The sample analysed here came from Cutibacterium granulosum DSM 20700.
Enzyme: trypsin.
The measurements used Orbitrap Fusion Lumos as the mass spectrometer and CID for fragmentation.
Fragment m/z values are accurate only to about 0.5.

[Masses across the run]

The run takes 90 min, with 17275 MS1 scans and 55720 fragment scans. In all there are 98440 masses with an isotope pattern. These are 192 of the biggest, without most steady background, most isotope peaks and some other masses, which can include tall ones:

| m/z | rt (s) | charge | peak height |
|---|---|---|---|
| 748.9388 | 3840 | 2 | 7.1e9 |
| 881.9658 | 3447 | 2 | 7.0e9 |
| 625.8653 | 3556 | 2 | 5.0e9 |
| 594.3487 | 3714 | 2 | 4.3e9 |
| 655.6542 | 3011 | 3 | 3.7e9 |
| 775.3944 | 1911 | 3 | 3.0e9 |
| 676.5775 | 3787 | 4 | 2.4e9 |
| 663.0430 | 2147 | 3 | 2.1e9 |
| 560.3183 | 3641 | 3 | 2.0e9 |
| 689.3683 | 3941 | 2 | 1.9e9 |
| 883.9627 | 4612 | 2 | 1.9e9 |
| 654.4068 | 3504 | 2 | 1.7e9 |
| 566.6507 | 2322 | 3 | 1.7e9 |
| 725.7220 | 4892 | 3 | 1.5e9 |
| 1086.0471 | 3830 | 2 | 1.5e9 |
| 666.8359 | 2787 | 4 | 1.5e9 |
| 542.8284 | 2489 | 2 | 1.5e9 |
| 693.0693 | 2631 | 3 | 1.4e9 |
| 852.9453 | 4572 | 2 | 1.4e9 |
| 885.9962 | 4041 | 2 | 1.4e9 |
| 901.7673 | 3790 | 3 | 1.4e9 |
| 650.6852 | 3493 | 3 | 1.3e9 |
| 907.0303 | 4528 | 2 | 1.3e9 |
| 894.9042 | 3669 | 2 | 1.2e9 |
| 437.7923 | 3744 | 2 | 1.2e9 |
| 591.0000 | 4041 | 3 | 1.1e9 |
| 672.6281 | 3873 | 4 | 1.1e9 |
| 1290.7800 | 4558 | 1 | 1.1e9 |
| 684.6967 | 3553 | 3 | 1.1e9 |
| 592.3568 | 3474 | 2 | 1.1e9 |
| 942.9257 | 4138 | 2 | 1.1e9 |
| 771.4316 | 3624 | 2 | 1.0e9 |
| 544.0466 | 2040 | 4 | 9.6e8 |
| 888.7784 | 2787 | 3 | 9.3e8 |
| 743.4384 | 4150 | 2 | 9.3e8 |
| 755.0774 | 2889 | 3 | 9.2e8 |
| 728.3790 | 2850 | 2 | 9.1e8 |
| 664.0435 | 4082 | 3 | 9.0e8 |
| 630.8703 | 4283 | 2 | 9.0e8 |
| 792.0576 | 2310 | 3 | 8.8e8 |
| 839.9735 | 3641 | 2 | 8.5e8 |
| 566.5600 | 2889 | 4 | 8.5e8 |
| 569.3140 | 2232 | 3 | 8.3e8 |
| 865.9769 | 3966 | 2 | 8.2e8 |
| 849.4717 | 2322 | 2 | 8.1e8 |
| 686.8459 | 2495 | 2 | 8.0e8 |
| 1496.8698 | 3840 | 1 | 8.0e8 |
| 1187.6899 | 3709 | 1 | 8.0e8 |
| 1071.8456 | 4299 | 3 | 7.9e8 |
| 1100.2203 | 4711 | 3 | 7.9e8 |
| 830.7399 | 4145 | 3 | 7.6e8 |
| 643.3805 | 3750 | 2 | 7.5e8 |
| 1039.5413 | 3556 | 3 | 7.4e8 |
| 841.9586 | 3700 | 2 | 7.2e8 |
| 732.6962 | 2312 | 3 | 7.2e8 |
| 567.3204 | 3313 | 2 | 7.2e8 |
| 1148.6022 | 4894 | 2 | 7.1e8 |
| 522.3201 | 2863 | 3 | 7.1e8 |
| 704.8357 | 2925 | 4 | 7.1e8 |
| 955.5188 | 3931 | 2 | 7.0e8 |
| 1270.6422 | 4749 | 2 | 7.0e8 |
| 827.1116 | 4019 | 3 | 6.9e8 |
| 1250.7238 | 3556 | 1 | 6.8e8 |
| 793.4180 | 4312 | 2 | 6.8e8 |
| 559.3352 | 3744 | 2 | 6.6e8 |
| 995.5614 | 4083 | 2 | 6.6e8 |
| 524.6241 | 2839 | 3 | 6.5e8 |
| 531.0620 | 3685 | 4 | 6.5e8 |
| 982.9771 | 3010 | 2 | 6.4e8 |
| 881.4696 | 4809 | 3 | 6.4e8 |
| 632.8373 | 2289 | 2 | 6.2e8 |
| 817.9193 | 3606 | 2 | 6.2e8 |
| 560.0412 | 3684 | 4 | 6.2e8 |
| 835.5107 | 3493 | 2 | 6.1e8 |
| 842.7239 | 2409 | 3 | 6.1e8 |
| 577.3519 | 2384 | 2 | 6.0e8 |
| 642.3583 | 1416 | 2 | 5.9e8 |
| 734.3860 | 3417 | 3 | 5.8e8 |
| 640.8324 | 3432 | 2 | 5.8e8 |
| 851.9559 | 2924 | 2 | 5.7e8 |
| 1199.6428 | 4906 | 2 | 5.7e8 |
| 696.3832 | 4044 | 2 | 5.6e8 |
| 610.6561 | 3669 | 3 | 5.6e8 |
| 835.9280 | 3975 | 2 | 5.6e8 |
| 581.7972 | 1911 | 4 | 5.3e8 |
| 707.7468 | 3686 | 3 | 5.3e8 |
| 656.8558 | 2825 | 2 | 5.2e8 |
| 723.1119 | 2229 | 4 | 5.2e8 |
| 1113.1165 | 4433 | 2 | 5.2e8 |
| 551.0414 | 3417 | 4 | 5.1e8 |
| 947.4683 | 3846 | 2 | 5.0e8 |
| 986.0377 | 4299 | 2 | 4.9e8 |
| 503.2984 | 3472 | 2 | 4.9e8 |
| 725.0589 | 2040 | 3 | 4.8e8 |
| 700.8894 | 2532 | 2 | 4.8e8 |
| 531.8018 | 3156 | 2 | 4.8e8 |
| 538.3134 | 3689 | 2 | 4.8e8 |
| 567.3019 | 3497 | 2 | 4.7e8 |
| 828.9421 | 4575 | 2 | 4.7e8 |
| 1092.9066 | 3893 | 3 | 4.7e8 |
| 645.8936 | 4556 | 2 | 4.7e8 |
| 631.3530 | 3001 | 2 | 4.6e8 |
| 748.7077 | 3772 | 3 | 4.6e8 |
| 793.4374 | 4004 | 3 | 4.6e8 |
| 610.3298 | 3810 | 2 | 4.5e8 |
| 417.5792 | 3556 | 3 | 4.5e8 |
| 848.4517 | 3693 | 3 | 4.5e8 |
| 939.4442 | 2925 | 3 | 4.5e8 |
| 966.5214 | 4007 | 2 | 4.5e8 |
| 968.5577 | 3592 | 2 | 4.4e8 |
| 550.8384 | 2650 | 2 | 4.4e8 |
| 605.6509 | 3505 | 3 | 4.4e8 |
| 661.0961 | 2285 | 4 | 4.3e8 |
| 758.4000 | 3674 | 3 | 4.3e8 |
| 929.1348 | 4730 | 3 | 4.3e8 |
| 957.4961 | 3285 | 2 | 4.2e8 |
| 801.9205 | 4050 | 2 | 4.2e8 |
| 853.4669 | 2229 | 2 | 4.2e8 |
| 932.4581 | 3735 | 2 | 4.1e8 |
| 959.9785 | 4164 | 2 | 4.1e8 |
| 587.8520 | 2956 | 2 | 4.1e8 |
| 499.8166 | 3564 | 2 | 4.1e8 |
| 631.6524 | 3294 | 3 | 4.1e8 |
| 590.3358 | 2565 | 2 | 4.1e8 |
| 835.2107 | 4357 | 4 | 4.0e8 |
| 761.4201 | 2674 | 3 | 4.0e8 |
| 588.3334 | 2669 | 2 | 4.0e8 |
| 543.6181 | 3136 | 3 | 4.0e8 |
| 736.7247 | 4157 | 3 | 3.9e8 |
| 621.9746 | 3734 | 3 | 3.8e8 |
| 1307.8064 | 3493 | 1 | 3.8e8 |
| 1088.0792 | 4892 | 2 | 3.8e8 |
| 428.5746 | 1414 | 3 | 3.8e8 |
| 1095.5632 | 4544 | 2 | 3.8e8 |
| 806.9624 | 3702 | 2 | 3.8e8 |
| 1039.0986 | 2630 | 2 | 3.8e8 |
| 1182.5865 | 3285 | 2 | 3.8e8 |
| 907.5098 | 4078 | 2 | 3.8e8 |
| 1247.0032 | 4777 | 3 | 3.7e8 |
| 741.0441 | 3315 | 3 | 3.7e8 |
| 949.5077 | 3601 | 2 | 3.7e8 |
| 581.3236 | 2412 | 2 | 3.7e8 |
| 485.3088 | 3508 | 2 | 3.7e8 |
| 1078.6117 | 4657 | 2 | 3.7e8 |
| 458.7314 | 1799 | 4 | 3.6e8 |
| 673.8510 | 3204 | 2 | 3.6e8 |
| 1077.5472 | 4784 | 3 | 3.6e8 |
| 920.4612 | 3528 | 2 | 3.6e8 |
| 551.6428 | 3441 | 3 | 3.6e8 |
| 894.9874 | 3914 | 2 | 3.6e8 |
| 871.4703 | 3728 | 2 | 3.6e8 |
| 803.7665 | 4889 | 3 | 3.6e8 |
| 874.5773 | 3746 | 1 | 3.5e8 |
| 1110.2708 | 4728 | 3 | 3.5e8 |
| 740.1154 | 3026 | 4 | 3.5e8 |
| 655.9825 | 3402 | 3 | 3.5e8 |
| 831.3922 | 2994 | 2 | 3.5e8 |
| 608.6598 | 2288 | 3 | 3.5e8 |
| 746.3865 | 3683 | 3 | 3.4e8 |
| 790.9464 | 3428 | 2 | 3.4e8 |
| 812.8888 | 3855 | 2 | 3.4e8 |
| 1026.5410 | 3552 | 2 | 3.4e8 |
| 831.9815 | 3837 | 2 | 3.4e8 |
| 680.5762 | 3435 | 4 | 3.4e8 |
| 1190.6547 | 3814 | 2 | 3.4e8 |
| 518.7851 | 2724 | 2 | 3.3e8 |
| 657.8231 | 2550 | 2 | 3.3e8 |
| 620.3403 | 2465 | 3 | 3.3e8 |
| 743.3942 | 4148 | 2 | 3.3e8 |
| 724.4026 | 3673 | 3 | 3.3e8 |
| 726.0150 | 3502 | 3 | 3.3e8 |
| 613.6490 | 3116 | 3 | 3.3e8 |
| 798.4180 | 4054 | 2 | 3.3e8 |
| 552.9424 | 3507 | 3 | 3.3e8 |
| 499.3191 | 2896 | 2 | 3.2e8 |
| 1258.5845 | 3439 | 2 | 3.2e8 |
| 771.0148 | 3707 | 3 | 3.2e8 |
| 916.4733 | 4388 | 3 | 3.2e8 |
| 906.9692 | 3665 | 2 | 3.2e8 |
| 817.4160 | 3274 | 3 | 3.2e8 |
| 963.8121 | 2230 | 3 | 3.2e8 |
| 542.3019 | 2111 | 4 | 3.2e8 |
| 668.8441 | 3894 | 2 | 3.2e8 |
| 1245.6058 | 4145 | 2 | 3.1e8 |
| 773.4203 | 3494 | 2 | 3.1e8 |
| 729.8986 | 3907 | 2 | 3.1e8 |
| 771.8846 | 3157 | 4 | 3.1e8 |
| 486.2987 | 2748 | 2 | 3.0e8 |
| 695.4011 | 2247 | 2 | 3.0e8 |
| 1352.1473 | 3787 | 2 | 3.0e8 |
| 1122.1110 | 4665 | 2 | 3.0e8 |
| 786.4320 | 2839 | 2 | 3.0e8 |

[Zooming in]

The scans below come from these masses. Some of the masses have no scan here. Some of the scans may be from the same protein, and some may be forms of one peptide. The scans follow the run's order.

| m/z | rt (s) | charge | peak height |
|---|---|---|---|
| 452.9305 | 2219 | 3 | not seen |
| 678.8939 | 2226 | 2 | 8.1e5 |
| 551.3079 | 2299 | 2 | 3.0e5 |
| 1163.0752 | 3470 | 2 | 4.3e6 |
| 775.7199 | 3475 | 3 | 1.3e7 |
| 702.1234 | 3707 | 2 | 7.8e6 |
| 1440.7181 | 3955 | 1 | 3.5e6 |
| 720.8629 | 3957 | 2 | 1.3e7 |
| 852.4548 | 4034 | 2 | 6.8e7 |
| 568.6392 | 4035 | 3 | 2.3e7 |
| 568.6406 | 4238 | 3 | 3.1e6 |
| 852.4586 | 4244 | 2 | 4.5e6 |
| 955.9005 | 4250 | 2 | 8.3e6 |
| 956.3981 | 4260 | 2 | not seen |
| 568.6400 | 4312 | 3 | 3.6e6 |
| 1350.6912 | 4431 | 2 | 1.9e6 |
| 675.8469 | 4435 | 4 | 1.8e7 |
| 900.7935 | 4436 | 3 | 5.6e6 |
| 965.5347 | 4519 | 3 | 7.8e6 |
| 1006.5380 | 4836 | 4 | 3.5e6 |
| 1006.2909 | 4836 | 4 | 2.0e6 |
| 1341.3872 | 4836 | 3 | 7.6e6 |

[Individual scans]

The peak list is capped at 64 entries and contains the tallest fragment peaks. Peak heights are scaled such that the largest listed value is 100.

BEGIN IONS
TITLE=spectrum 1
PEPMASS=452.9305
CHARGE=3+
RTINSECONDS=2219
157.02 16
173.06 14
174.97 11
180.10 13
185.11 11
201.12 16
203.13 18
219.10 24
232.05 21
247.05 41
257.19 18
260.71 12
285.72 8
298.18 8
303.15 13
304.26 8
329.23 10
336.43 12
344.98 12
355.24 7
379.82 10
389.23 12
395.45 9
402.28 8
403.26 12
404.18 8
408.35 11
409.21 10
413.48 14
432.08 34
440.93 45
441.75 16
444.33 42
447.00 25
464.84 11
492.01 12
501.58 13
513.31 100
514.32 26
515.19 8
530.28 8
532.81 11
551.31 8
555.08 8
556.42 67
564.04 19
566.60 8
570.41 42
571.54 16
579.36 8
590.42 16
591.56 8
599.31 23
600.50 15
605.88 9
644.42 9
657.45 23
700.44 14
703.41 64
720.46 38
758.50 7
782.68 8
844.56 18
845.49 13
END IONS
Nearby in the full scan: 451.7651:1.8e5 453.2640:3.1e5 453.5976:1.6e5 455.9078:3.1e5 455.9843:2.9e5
Ranked matches:
1. VRFPVTSGPLAGR (confidence 0.99)
Protein: Isoleucine--tRNA ligase (ileS, A0A9X5LTS6)
Assignments:
174.97,y1
232.05,y2
285.72,y6++
303.15,y3
329.23,y7++
379.82,y8++
403.26,b3
513.31,y5
514.32,y5 M+1
551.31,y11++
570.41,y6
571.54,y6 M+1
599.31,b5
657.45,y7
700.44,b6
758.50,y8
844.56,b8

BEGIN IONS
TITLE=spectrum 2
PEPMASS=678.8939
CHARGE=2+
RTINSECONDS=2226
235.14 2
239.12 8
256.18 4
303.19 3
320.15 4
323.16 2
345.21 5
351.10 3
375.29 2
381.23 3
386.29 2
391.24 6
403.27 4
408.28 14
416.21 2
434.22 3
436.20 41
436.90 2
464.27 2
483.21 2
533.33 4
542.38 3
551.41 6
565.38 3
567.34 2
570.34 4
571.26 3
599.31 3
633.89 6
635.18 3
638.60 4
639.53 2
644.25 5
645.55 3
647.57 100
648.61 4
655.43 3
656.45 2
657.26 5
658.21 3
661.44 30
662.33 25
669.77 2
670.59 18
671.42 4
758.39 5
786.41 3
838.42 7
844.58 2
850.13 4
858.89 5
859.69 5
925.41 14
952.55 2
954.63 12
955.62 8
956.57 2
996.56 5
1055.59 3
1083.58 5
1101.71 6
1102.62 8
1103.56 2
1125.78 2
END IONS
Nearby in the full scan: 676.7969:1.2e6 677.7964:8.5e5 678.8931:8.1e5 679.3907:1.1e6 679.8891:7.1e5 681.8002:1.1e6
The same neutral mass as scan 1, at another charge and at about the same time. Shared peaks include scan 1's b3, b5, b8, y3, y6, y7 and y8.
Ranked matches:
1. VRFPVTSGPLAGR (confidence 0.99)
Protein: Isoleucine--tRNA ligase (ileS, A0A9X5LTS6)
Assignments:
239.12,b2-NH3
256.18,b2
303.19,y3
375.29,a3
386.29,b3-NH3
403.27,b3
416.21,y4
483.21,b4-NH3
570.34,y6
599.31,b5
657.26,y7
758.39,y8
844.58,b8
954.63,y10
955.62,y10 M+1
1083.58,y11-H2O
1101.71,y11
1125.78,b11

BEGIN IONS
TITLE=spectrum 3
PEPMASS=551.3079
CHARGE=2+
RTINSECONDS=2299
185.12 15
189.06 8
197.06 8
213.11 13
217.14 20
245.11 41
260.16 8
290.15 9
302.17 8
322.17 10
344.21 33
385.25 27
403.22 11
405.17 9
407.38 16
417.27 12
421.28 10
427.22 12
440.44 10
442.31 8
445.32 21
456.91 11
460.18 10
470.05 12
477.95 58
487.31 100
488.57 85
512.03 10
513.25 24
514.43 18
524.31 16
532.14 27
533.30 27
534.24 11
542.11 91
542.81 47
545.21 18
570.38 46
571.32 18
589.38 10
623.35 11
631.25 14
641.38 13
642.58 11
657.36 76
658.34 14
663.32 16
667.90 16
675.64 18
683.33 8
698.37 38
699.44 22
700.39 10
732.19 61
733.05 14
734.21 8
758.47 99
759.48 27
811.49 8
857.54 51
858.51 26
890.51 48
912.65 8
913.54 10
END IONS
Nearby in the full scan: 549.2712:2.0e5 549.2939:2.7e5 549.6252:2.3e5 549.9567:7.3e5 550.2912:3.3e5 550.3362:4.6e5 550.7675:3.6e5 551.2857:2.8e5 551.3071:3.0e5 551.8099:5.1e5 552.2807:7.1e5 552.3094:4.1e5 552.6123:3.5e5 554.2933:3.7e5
Against scan 1, this peptide measures about 255.17 Da lighter. Shared peaks include that scan's y5, y6, y7 and y8. Shifted by that mass: scan 1's b5 to 344.21 (b3 here), b6 to 445.32 (b4 here), b8 to 589.38 (b6 here).
Ranked matches:
1. FPVTSGPLAGR (confidence 0.99)
Protein: Isoleucine--tRNA ligase (ileS, A0A9X5LTS6)
Assignments:
217.14,a2
245.11,b2
344.21,b3
417.27,a4
427.22,b4-H2O
445.32,b4
477.95,y10++
513.25,y5
542.11,p-H2O++
570.38,y6
589.38,b6
657.36,y7
658.34,y7 M+1
758.47,y8
759.48,y8 M+1
857.54,y9
858.51,y9 M+1

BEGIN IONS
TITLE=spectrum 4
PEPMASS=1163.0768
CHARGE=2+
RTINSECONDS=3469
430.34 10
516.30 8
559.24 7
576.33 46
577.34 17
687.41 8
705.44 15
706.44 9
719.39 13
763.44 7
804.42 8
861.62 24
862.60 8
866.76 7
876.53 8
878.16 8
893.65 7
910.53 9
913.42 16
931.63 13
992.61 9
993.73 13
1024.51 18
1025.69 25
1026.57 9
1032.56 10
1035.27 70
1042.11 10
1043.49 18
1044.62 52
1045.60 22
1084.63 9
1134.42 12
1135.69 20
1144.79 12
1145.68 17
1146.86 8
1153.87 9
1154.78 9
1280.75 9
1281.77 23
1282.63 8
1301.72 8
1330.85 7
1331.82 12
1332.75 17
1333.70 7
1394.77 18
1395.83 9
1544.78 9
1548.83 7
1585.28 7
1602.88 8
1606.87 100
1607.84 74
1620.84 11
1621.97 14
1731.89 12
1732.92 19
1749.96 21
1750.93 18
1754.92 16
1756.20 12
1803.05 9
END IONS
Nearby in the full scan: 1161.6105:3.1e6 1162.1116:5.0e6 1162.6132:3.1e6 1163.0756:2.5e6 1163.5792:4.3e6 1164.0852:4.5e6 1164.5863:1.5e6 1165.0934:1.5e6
Ranked matches:
1. ELGFSGKPDIEQYGVEPFNAK (confidence 0.90)
Protein: Isoleucine--tRNA ligase (ileS, A0A9X5LTS6)
Assignments:
516.30,b5-H2O
559.24,y5-NH3
576.33,y5
577.34,y5 M+1
687.41,y6-H2O
705.44,y6
719.39,b7
804.42,y7
861.62,y8
862.60,y8 M+1
913.42,b9-H2O
931.63,b9
1024.51,y9
1042.11,y19++
1044.62,b10
1045.60,b10 M+1
1135.69,y10-NH3
1145.68,a11
1281.77,y11
1282.63,y11 M+1
1301.72,b12
1394.77,y12
1395.83,y12 M+1
1602.88,b15-H2O
1606.87,y14
1607.84,y14 M+1
1620.84,b15
1731.89,b16-H2O
1732.92,b16-NH3
1749.96,b16
1750.93,b16 M+1

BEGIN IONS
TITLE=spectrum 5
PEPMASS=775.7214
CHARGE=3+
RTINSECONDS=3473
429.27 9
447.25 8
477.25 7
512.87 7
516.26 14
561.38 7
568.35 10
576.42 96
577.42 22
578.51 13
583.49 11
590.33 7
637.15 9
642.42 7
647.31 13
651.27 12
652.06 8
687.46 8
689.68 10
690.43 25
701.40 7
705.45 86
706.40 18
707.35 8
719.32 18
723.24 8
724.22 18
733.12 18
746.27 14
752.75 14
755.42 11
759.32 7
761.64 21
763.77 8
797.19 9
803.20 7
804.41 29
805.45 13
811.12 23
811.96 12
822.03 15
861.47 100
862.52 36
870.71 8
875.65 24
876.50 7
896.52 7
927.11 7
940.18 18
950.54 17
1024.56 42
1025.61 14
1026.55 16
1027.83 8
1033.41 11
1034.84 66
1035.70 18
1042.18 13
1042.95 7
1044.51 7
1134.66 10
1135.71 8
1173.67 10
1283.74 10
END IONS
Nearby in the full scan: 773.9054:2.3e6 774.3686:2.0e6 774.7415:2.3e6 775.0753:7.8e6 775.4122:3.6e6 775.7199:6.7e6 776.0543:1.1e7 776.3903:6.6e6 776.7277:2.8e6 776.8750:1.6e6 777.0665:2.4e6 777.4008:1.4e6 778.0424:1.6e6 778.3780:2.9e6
The same neutral mass as scan 4, at another charge and at about the same time. Recurring here: that scan's b7, b10, y5, y6, y7, y8, y9 and y19++.
Ranked matches:
1. ELGFSGKPDIEQYGVEPFNAK (confidence 0.99)
Protein: Isoleucine--tRNA ligase (ileS, A0A9X5LTS6)
Assignments:
429.27,b4-H2O
447.25,b4
512.87,y9++
516.26,b5-H2O
576.42,y5
577.42,y5 M+1
642.42,b12-H2O++
651.27,b12++
687.46,y6-H2O
701.40,b7-H2O
705.45,y6
706.40,y6 M+1
719.32,b7
733.12,b13++ or y20+++
755.42,y13++
761.64,b14++
804.41,y7
805.45,y7 M+1
811.12,b15++
861.47,y8
862.52,y8 M+1
875.65,b16++
896.52,y16++
940.18,y17++
1024.56,y9
1025.61,y9 M+1
1026.55,b10-H2O
1042.18,y19++
1044.51,b10
1173.67,b11

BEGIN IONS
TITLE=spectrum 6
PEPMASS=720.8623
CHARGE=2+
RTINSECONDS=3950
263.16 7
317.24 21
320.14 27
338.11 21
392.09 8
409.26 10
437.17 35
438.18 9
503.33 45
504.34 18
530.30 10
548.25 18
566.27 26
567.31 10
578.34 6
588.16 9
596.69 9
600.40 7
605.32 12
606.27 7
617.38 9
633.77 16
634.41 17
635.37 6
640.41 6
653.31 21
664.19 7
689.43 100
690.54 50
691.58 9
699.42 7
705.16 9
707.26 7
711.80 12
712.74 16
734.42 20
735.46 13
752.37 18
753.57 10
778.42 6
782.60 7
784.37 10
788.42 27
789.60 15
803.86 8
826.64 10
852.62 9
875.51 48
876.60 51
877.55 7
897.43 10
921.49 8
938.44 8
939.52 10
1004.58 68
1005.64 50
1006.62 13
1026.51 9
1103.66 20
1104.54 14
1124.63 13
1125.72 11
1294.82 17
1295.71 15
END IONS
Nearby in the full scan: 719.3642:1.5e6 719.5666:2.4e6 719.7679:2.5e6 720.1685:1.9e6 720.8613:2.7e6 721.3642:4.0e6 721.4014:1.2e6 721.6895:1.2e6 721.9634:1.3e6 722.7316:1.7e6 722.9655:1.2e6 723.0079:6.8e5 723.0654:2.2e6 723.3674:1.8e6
Ranked matches:
1. SSYVESVWWGLK (confidence 0.99)
Protein: Isoleucine--tRNA ligase (ileS, A0A9X5LTS6)
Assignments:
317.24,y3
320.14,b3-H2O
338.11,b3
409.26,a4
437.17,b4
438.18,b4 M+1
503.33,y4
504.34,y4 M+1
548.25,b5-H2O
566.27,b5
567.31,b5 M+1
633.77,y10++
653.31,b6
689.43,y5
690.54,y5 M+1
711.80,p-H2O++
734.42,b7-H2O
752.37,b7
788.42,y6
789.60,y6 M+1
875.51,y7
938.44,b8
1004.58,y8
1005.64,y8 M+1
1103.66,y9
1104.54,y9 M+1
1124.63,b9
1125.72,b9 M+1

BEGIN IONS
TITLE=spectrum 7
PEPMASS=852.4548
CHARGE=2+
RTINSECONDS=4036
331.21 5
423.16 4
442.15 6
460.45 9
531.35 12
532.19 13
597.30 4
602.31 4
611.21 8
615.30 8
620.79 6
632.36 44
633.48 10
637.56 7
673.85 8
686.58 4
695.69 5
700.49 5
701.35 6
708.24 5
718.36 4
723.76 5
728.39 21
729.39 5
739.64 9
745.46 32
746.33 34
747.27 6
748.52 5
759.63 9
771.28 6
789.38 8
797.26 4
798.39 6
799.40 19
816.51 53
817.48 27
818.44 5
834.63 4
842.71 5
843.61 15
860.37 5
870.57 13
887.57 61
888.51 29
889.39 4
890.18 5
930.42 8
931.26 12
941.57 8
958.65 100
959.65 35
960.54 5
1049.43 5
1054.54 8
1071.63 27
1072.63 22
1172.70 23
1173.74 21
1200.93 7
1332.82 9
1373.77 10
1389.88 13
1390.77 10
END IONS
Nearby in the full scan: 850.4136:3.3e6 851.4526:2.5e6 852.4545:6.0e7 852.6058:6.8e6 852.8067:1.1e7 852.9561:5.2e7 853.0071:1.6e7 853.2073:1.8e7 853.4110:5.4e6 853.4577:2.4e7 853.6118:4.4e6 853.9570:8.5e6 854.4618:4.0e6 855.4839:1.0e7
Ranked matches:
1. VSGAGC(+57.02)TLAAAITAELAK (confidence 0.99)
Protein: pyridoxal kinase (H641_06870, U1FAH6)
Assignments:
331.21,y3
460.45,y4
531.35,y5
532.19,b6
615.30,b7-H2O
632.36,y6
695.69,y14++
718.36,a8
728.39,b8-H2O
729.39,b8-H2O M+1
745.46,y7
746.33,b8
747.27,b8 M+1
759.63,y16++
789.38,a9
799.40,b9-H2O or y8-NH3
816.51,y8
843.61,p-H2O++
870.57,b10-H2O or y9-NH3
887.57,y9
958.65,y10
959.65,y10 M+1
1054.54,b12-H2O
1071.63,y11
1172.70,y12
1332.82,y13
1373.77,b15
1389.88,y14
1390.77,y14 M+1

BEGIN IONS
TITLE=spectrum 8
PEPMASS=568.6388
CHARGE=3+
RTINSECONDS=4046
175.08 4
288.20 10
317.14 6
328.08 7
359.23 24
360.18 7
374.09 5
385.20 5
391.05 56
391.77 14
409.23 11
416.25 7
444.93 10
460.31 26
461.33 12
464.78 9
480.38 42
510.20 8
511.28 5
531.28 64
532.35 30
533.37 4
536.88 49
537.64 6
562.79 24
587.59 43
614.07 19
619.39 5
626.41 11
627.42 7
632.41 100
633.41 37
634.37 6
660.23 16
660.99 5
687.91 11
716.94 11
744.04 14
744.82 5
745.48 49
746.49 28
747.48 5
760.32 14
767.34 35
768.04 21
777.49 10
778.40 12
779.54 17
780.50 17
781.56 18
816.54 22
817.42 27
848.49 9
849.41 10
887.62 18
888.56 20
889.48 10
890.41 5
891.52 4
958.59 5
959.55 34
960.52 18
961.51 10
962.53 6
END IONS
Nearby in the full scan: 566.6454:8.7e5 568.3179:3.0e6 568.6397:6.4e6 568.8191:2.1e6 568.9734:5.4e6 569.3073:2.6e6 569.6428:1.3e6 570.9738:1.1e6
The same neutral mass as scan 7, at another charge and at about the same time. Recurring here: scan 7's y4, y5, y6, y7, y8, y9 and y10.
Ranked matches:
1. VSGAGC(+57.02)TLAAAITAELAK (confidence 0.99)
Protein: pyridoxal kinase (H641_06870, U1FAH6)
Assignments:
409.23,b9++
460.31,y4
531.28,y5
562.79,p-H2O+++
587.59,b13++
614.07,b14-H2O++
632.41,y6
744.04,b16++
745.48,y7
779.54,b17++
816.54,y8
817.42,b9
887.62,y9
888.56,b10
889.48,b10 M+1
958.59,y10
959.55,b11
960.52,b11 M+1

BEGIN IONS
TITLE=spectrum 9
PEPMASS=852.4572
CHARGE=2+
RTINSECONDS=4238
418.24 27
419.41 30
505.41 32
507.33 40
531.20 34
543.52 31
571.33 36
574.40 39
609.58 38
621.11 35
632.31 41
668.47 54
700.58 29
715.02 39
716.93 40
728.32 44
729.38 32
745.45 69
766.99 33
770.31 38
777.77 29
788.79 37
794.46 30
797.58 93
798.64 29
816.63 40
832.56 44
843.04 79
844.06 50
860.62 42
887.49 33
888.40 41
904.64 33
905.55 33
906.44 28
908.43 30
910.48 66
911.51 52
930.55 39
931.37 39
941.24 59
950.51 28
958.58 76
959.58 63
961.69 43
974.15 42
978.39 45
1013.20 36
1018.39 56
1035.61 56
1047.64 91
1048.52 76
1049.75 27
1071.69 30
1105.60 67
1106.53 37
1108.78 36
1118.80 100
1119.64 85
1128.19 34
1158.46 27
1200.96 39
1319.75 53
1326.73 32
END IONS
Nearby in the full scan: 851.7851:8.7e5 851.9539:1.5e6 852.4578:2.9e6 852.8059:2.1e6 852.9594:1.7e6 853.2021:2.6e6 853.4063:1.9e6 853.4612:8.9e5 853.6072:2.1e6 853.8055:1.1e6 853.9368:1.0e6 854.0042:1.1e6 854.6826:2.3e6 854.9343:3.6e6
Same precursor as scan 7, but 3 min later. Recurring here: scan 7's y5, y6, y7, y8, y9, y10 and y11.
Ranked matches:
1. VSGAGC(+57.02)TLAAAITAELAK (confidence 0.90)
Protein: pyridoxal kinase (H641_06870, U1FAH6)
Assignments:
531.20,y5
632.31,y6
745.45,y7
816.63,y8
887.49,y9
888.40,b10
958.58,y10
1071.69,y11

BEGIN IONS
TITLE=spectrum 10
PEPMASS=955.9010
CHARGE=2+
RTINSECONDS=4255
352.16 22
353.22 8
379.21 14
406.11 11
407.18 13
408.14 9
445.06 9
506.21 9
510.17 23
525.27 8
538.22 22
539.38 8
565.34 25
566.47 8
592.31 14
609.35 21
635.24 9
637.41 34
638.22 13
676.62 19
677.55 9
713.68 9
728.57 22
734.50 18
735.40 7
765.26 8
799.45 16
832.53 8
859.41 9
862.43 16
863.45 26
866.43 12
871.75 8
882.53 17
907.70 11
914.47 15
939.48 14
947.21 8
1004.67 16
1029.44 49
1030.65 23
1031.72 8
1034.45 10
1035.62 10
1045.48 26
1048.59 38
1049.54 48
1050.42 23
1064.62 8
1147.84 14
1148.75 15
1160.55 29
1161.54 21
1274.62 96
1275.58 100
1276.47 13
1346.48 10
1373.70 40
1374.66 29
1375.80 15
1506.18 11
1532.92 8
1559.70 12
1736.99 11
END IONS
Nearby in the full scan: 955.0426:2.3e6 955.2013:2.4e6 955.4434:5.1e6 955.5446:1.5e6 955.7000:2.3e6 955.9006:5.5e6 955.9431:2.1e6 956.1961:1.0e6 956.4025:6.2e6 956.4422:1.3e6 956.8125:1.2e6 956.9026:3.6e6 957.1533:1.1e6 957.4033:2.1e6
Ranked matches:
1. MGYWVNMDDAYWTMK (confidence 0.99)
Protein: Isoleucine--tRNA ligase (ileS, A0A9X5LTS6)
Assignments:
352.16,b3
379.21,y3
510.17,a4
538.22,b4
539.38,b4 M+1
565.34,y4
566.47,y4 M+1
609.35,a5
637.41,b5
638.22,b5 M+1
728.57,y5
734.50,b6-NH3
735.40,b6-NH3 M+1
799.45,y6
882.53,b7
914.47,y7
947.21,p-H2O++
1029.44,y8
1160.55,y9
1161.54,y9 M+1
1274.62,y10
1346.48,b11
1373.70,y11
1374.66,y11 M+1
1532.92,b12
1559.70,y12

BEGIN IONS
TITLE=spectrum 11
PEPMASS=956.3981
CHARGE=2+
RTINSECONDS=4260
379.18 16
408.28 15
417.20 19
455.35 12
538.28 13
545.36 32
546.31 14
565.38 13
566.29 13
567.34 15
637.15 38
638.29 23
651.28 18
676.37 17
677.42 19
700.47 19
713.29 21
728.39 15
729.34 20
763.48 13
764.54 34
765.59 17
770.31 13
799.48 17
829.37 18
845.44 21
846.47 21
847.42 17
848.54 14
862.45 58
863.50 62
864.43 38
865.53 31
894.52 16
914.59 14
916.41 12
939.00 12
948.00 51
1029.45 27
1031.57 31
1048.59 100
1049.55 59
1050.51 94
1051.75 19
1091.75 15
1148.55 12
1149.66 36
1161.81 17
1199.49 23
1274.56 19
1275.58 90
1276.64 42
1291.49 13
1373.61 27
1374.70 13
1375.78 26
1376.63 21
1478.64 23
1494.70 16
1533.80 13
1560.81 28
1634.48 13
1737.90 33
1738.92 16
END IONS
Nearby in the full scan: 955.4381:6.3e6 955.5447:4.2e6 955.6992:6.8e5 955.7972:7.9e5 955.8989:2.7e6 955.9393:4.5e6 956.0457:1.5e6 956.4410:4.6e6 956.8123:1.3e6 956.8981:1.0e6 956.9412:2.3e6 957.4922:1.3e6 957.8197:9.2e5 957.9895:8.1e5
Against scan 10, the neutral mass is about 0.99 Da heavier. The peaks in common include that scan's b4, b5, y3, y4, y5, y6, y7 and y8.
Ranked matches:
1. MGYWVN(+0.98)MDDAYWTMK (confidence 0.60)
Protein: Isoleucine--tRNA ligase (ileS, A0A9X5LTS6), if the peptide is right
Assignments:
379.18,y3
538.28,b4
565.38,y4
637.15,b5
728.39,y5
799.48,y6
862.45,y13++
914.59,y7
1029.45,y8
1275.58,y10
1276.64,y10 M+1
1533.80,b12
1560.81,y12
1634.48,b13

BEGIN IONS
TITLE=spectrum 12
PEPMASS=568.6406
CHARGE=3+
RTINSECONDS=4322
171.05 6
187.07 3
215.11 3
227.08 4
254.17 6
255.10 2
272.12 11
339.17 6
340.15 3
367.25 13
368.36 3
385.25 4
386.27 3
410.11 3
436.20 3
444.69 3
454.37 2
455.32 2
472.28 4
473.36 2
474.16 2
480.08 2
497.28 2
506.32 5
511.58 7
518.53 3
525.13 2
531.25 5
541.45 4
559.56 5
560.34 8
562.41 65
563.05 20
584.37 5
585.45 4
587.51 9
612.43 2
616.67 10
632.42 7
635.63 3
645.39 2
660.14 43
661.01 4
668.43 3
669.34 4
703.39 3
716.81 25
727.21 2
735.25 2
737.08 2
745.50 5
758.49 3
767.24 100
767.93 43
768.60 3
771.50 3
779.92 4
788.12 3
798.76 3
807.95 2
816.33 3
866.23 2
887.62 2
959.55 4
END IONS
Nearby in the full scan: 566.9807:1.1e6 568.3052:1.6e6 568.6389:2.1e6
Ranked matches:
1. GITISIAHIEYQTEK via the M+1 peak (confidence 0.90)
Protein: Elongation factor Tu (tuf, A0A9X5LVN5)
Assignments:
171.05,b2
254.17,b3-H2O
272.12,b3
367.25,b4-H2O
368.36,b4-H2O M+1
385.25,b4
472.28,b5
562.41,p-H2O+++
616.67,y10++
660.14,y11++
668.43,y5
716.81,y12++
767.24,y13++

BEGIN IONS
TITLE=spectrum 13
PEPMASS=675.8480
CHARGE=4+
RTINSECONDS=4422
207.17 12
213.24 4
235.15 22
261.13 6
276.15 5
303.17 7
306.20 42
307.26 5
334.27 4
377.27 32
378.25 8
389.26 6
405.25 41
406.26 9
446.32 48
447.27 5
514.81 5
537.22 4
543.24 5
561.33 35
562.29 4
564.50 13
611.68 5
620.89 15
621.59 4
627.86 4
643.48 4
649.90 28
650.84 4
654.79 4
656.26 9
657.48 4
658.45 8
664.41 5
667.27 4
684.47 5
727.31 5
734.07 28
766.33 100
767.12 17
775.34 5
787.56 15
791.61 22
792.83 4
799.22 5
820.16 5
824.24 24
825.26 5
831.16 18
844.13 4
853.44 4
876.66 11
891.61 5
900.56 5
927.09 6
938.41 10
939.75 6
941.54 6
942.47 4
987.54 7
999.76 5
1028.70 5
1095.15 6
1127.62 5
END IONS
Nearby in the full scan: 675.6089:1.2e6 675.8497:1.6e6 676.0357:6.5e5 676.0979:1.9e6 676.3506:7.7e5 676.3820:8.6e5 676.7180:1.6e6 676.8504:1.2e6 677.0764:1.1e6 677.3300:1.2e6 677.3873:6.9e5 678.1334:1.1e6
Ranked matches:
1. YAAVPPQVDLPAMEHEIIDLWHR (confidence 0.99)
Protein: Isoleucine--tRNA ligase (ileS, A0A9X5LTS6)
Assignments:
207.17,a2
235.15,b2
306.20,b3
377.27,a4
405.25,b4
406.26,b4 M+1
727.31,b7
734.07,y18+++
766.33,y19+++
775.34,y12++
824.24,y13++
938.41,y15++
941.54,b9
942.47,b9 M+1
987.54,y16++

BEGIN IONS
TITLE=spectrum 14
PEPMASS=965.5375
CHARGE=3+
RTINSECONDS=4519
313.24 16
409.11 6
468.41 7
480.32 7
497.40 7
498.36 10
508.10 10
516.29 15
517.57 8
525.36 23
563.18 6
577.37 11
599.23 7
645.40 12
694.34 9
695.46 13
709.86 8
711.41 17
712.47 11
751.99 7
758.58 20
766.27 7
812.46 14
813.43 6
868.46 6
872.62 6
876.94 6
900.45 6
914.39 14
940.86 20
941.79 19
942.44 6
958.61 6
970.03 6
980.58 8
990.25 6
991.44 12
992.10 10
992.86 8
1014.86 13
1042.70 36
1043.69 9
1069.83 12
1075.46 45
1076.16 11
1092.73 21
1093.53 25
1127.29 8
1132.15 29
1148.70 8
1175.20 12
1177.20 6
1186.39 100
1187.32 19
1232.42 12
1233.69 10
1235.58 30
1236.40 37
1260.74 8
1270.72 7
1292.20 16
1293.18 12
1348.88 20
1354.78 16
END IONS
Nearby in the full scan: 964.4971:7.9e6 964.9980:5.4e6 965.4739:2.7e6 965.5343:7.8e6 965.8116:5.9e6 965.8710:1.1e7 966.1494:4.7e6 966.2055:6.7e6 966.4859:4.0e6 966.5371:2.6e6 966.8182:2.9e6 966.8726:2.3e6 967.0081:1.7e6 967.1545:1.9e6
Ranked matches:
1. AQLLVWTTTPWTLVSNTAVAVRPDVR (confidence 0.90)
Protein: Isoleucine--tRNA ligase (ileS, A0A9X5LTS6)
Assignments:
313.24,b3
468.41,y4-H2O
497.40,a5
525.36,b5
711.41,b6
812.46,y7 or b7
940.86,y17++
991.44,y18++
1092.73,y20++
1093.53,b10-H2O
1127.29,b21++
1235.58,y22++
1292.20,y23++

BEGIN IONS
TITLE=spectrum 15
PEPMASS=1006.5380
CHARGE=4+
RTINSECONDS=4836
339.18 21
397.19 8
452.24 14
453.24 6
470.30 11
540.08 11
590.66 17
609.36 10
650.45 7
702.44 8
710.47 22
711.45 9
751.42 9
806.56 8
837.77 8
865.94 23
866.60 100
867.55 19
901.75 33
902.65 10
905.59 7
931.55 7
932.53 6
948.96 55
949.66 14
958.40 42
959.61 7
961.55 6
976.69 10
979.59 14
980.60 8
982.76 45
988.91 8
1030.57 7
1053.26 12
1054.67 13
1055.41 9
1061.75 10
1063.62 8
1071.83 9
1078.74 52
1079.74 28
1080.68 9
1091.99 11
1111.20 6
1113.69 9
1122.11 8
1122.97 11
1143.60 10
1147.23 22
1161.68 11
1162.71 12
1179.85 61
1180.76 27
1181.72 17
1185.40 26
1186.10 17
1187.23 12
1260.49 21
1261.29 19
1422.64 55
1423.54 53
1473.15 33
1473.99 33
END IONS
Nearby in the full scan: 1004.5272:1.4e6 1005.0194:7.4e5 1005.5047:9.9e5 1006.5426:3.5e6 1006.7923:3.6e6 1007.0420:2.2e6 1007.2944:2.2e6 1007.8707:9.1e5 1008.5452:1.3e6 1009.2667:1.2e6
Ranked matches:
1. EQVLPLADLVTPNLFETQ(+0.98)VLAGVDEITTVDQLKDAAR (confidence 0.30)
2. EQVLPLADLVTPN(+0.98)LFETQVLAGVDEITTVDQLKDAAR (confidence 0.15)
3. EQVLPLADLVTPNLFETQVLAGVDEITTVDQLKDAAR via the M+1 peak (confidence 0.10)
4. EQVLPLADLVTPNLFETQVLAGVDEITTVDQ(+0.98)LKDAAR (confidence 0.10)
Protein: pyridoxal kinase (H641_06870, U1FAH6), if the peptide is right
Assignments for the first candidate:
339.18,b3-H2O
452.24,b4-H2O
470.30,b4
540.08,b10++
590.66,b11++
609.36,y11++
751.42,b7
837.77,y15++
866.60,b8
867.55,b8 M+1
901.75,y17++
948.96,y26+++
958.40,y18++
961.55,b9-H2O
979.59,b9
980.60,b9 M+1
982.76,y27+++
1055.41,b19++
1061.75,b10-NH3
1078.74,b10
1079.74,b10 M+1
1091.99,y30+++
1113.69,y21-H2O++
1122.97,y21++
1147.23,b21++
1161.68,b11-H2O
1162.71,b11-NH3
1179.85,b11
1180.76,b11 M+1
1422.64,y26++
1473.15,y27++

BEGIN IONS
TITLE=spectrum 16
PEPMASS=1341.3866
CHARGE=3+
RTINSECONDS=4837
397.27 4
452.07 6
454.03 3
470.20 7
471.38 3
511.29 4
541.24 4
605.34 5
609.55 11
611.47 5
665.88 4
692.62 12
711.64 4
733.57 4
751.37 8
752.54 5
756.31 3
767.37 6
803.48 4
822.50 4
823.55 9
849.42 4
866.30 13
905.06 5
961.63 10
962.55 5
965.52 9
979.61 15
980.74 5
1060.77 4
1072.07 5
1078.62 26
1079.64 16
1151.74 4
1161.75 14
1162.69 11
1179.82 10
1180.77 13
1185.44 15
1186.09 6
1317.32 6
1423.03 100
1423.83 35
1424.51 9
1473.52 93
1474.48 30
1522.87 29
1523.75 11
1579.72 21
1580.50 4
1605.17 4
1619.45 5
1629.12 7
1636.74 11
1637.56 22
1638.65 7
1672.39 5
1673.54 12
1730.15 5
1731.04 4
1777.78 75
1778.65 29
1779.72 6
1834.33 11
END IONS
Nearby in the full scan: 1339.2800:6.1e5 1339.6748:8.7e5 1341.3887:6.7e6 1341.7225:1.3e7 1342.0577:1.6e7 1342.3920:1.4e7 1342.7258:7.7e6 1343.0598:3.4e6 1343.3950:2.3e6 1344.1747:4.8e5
Ranked matches:
1. EQVLPLADLVTPNLFETQVLAGVDEITTVDQLKDAAR (confidence 0.90)
Protein: pyridoxal kinase (H641_06870, U1FAH6)
Assignments:
470.20,b4
609.55,y11++
665.88,y12++
733.57,b7-H2O
751.37,b7
849.42,b8-NH3
866.30,b8 or y16++
961.63,b9-H2O
979.61,b9
980.74,b9 M+1
1078.62,b10
1079.64,b10 M+1
1151.74,a11
1161.75,b11-H2O
1162.69,b11-H2O M+1
1179.82,b11
1636.74,y30++

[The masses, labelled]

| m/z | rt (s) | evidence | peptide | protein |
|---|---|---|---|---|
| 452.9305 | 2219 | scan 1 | VRFPVTSGPLAGR | ileS |
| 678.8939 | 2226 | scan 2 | VRFPVTSGPLAGR | ileS |
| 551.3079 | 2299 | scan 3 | FPVTSGPLAGR | ileS |
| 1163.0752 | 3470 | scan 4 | ELGFSGKPDIEQYGVEPFNAK | ileS |
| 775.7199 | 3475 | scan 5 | ELGFSGKPDIEQYGVEPFNAK | ileS |
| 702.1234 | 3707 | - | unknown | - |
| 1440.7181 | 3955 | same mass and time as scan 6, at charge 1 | SSYVESVWWGLK | ileS |
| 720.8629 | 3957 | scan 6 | SSYVESVWWGLK | ileS |
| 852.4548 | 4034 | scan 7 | VSGAGC(+57.02)TLAAAITAELAK | pyridoxal kinase (U1FAH6) |
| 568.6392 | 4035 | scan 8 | VSGAGC(+57.02)TLAAAITAELAK | pyridoxal kinase (U1FAH6) |
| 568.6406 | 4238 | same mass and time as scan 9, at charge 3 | VSGAGC(+57.02)TLAAAITAELAK | pyridoxal kinase (U1FAH6) |
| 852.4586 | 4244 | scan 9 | VSGAGC(+57.02)TLAAAITAELAK | pyridoxal kinase (U1FAH6) |
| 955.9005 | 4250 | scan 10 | MGYWVNMDDAYWTMK | ileS |
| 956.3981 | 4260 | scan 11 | MGYWVN(+0.98)MDDAYWTMK (uncertain) | ileS, if the peptide is right |
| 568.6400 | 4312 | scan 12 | GITISIAHIEYQTEK via the M+1 peak | tuf |
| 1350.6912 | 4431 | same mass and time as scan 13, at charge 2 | YAAVPPQVDLPAMEHEIIDLWHR | ileS |
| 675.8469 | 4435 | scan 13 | YAAVPPQVDLPAMEHEIIDLWHR | ileS |
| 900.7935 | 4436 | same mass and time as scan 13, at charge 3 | YAAVPPQVDLPAMEHEIIDLWHR | ileS |
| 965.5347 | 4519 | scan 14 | AQLLVWTTTPWTLVSNTAVAVRPDVR | ileS |
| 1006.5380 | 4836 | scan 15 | EQVLPLADLVTPNLFETQ(+0.98)VLAGVDEITTVDQLKDAAR (only a guess) | pyridoxal kinase (U1FAH6), if the peptide is right |
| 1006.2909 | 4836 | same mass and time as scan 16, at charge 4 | EQVLPLADLVTPNLFETQVLAGVDEITTVDQLKDAAR | pyridoxal kinase (U1FAH6) |
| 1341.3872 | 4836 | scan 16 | EQVLPLADLVTPNLFETQVLAGVDEITTVDQLKDAAR | pyridoxal kinase (U1FAH6) |

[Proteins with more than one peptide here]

- Scans 1, 2, 3, 4, 5, 6, 10, 13 and 14: 7 peptides of Isoleucine--tRNA ligase (ileS, A0A9X5LTS6). These scans cover residues 11-33, 108-128, 147-173 and 217-255 of its 1136 residues. Scan 11 may belong here too.
- Scans 7, 8, 9 and 16: 2 peptides of pyridoxal kinase (H641_06870, U1FAH6). These scans cover residues 129-165 and 211-228 of its 267 residues. Scan 15 may belong here too.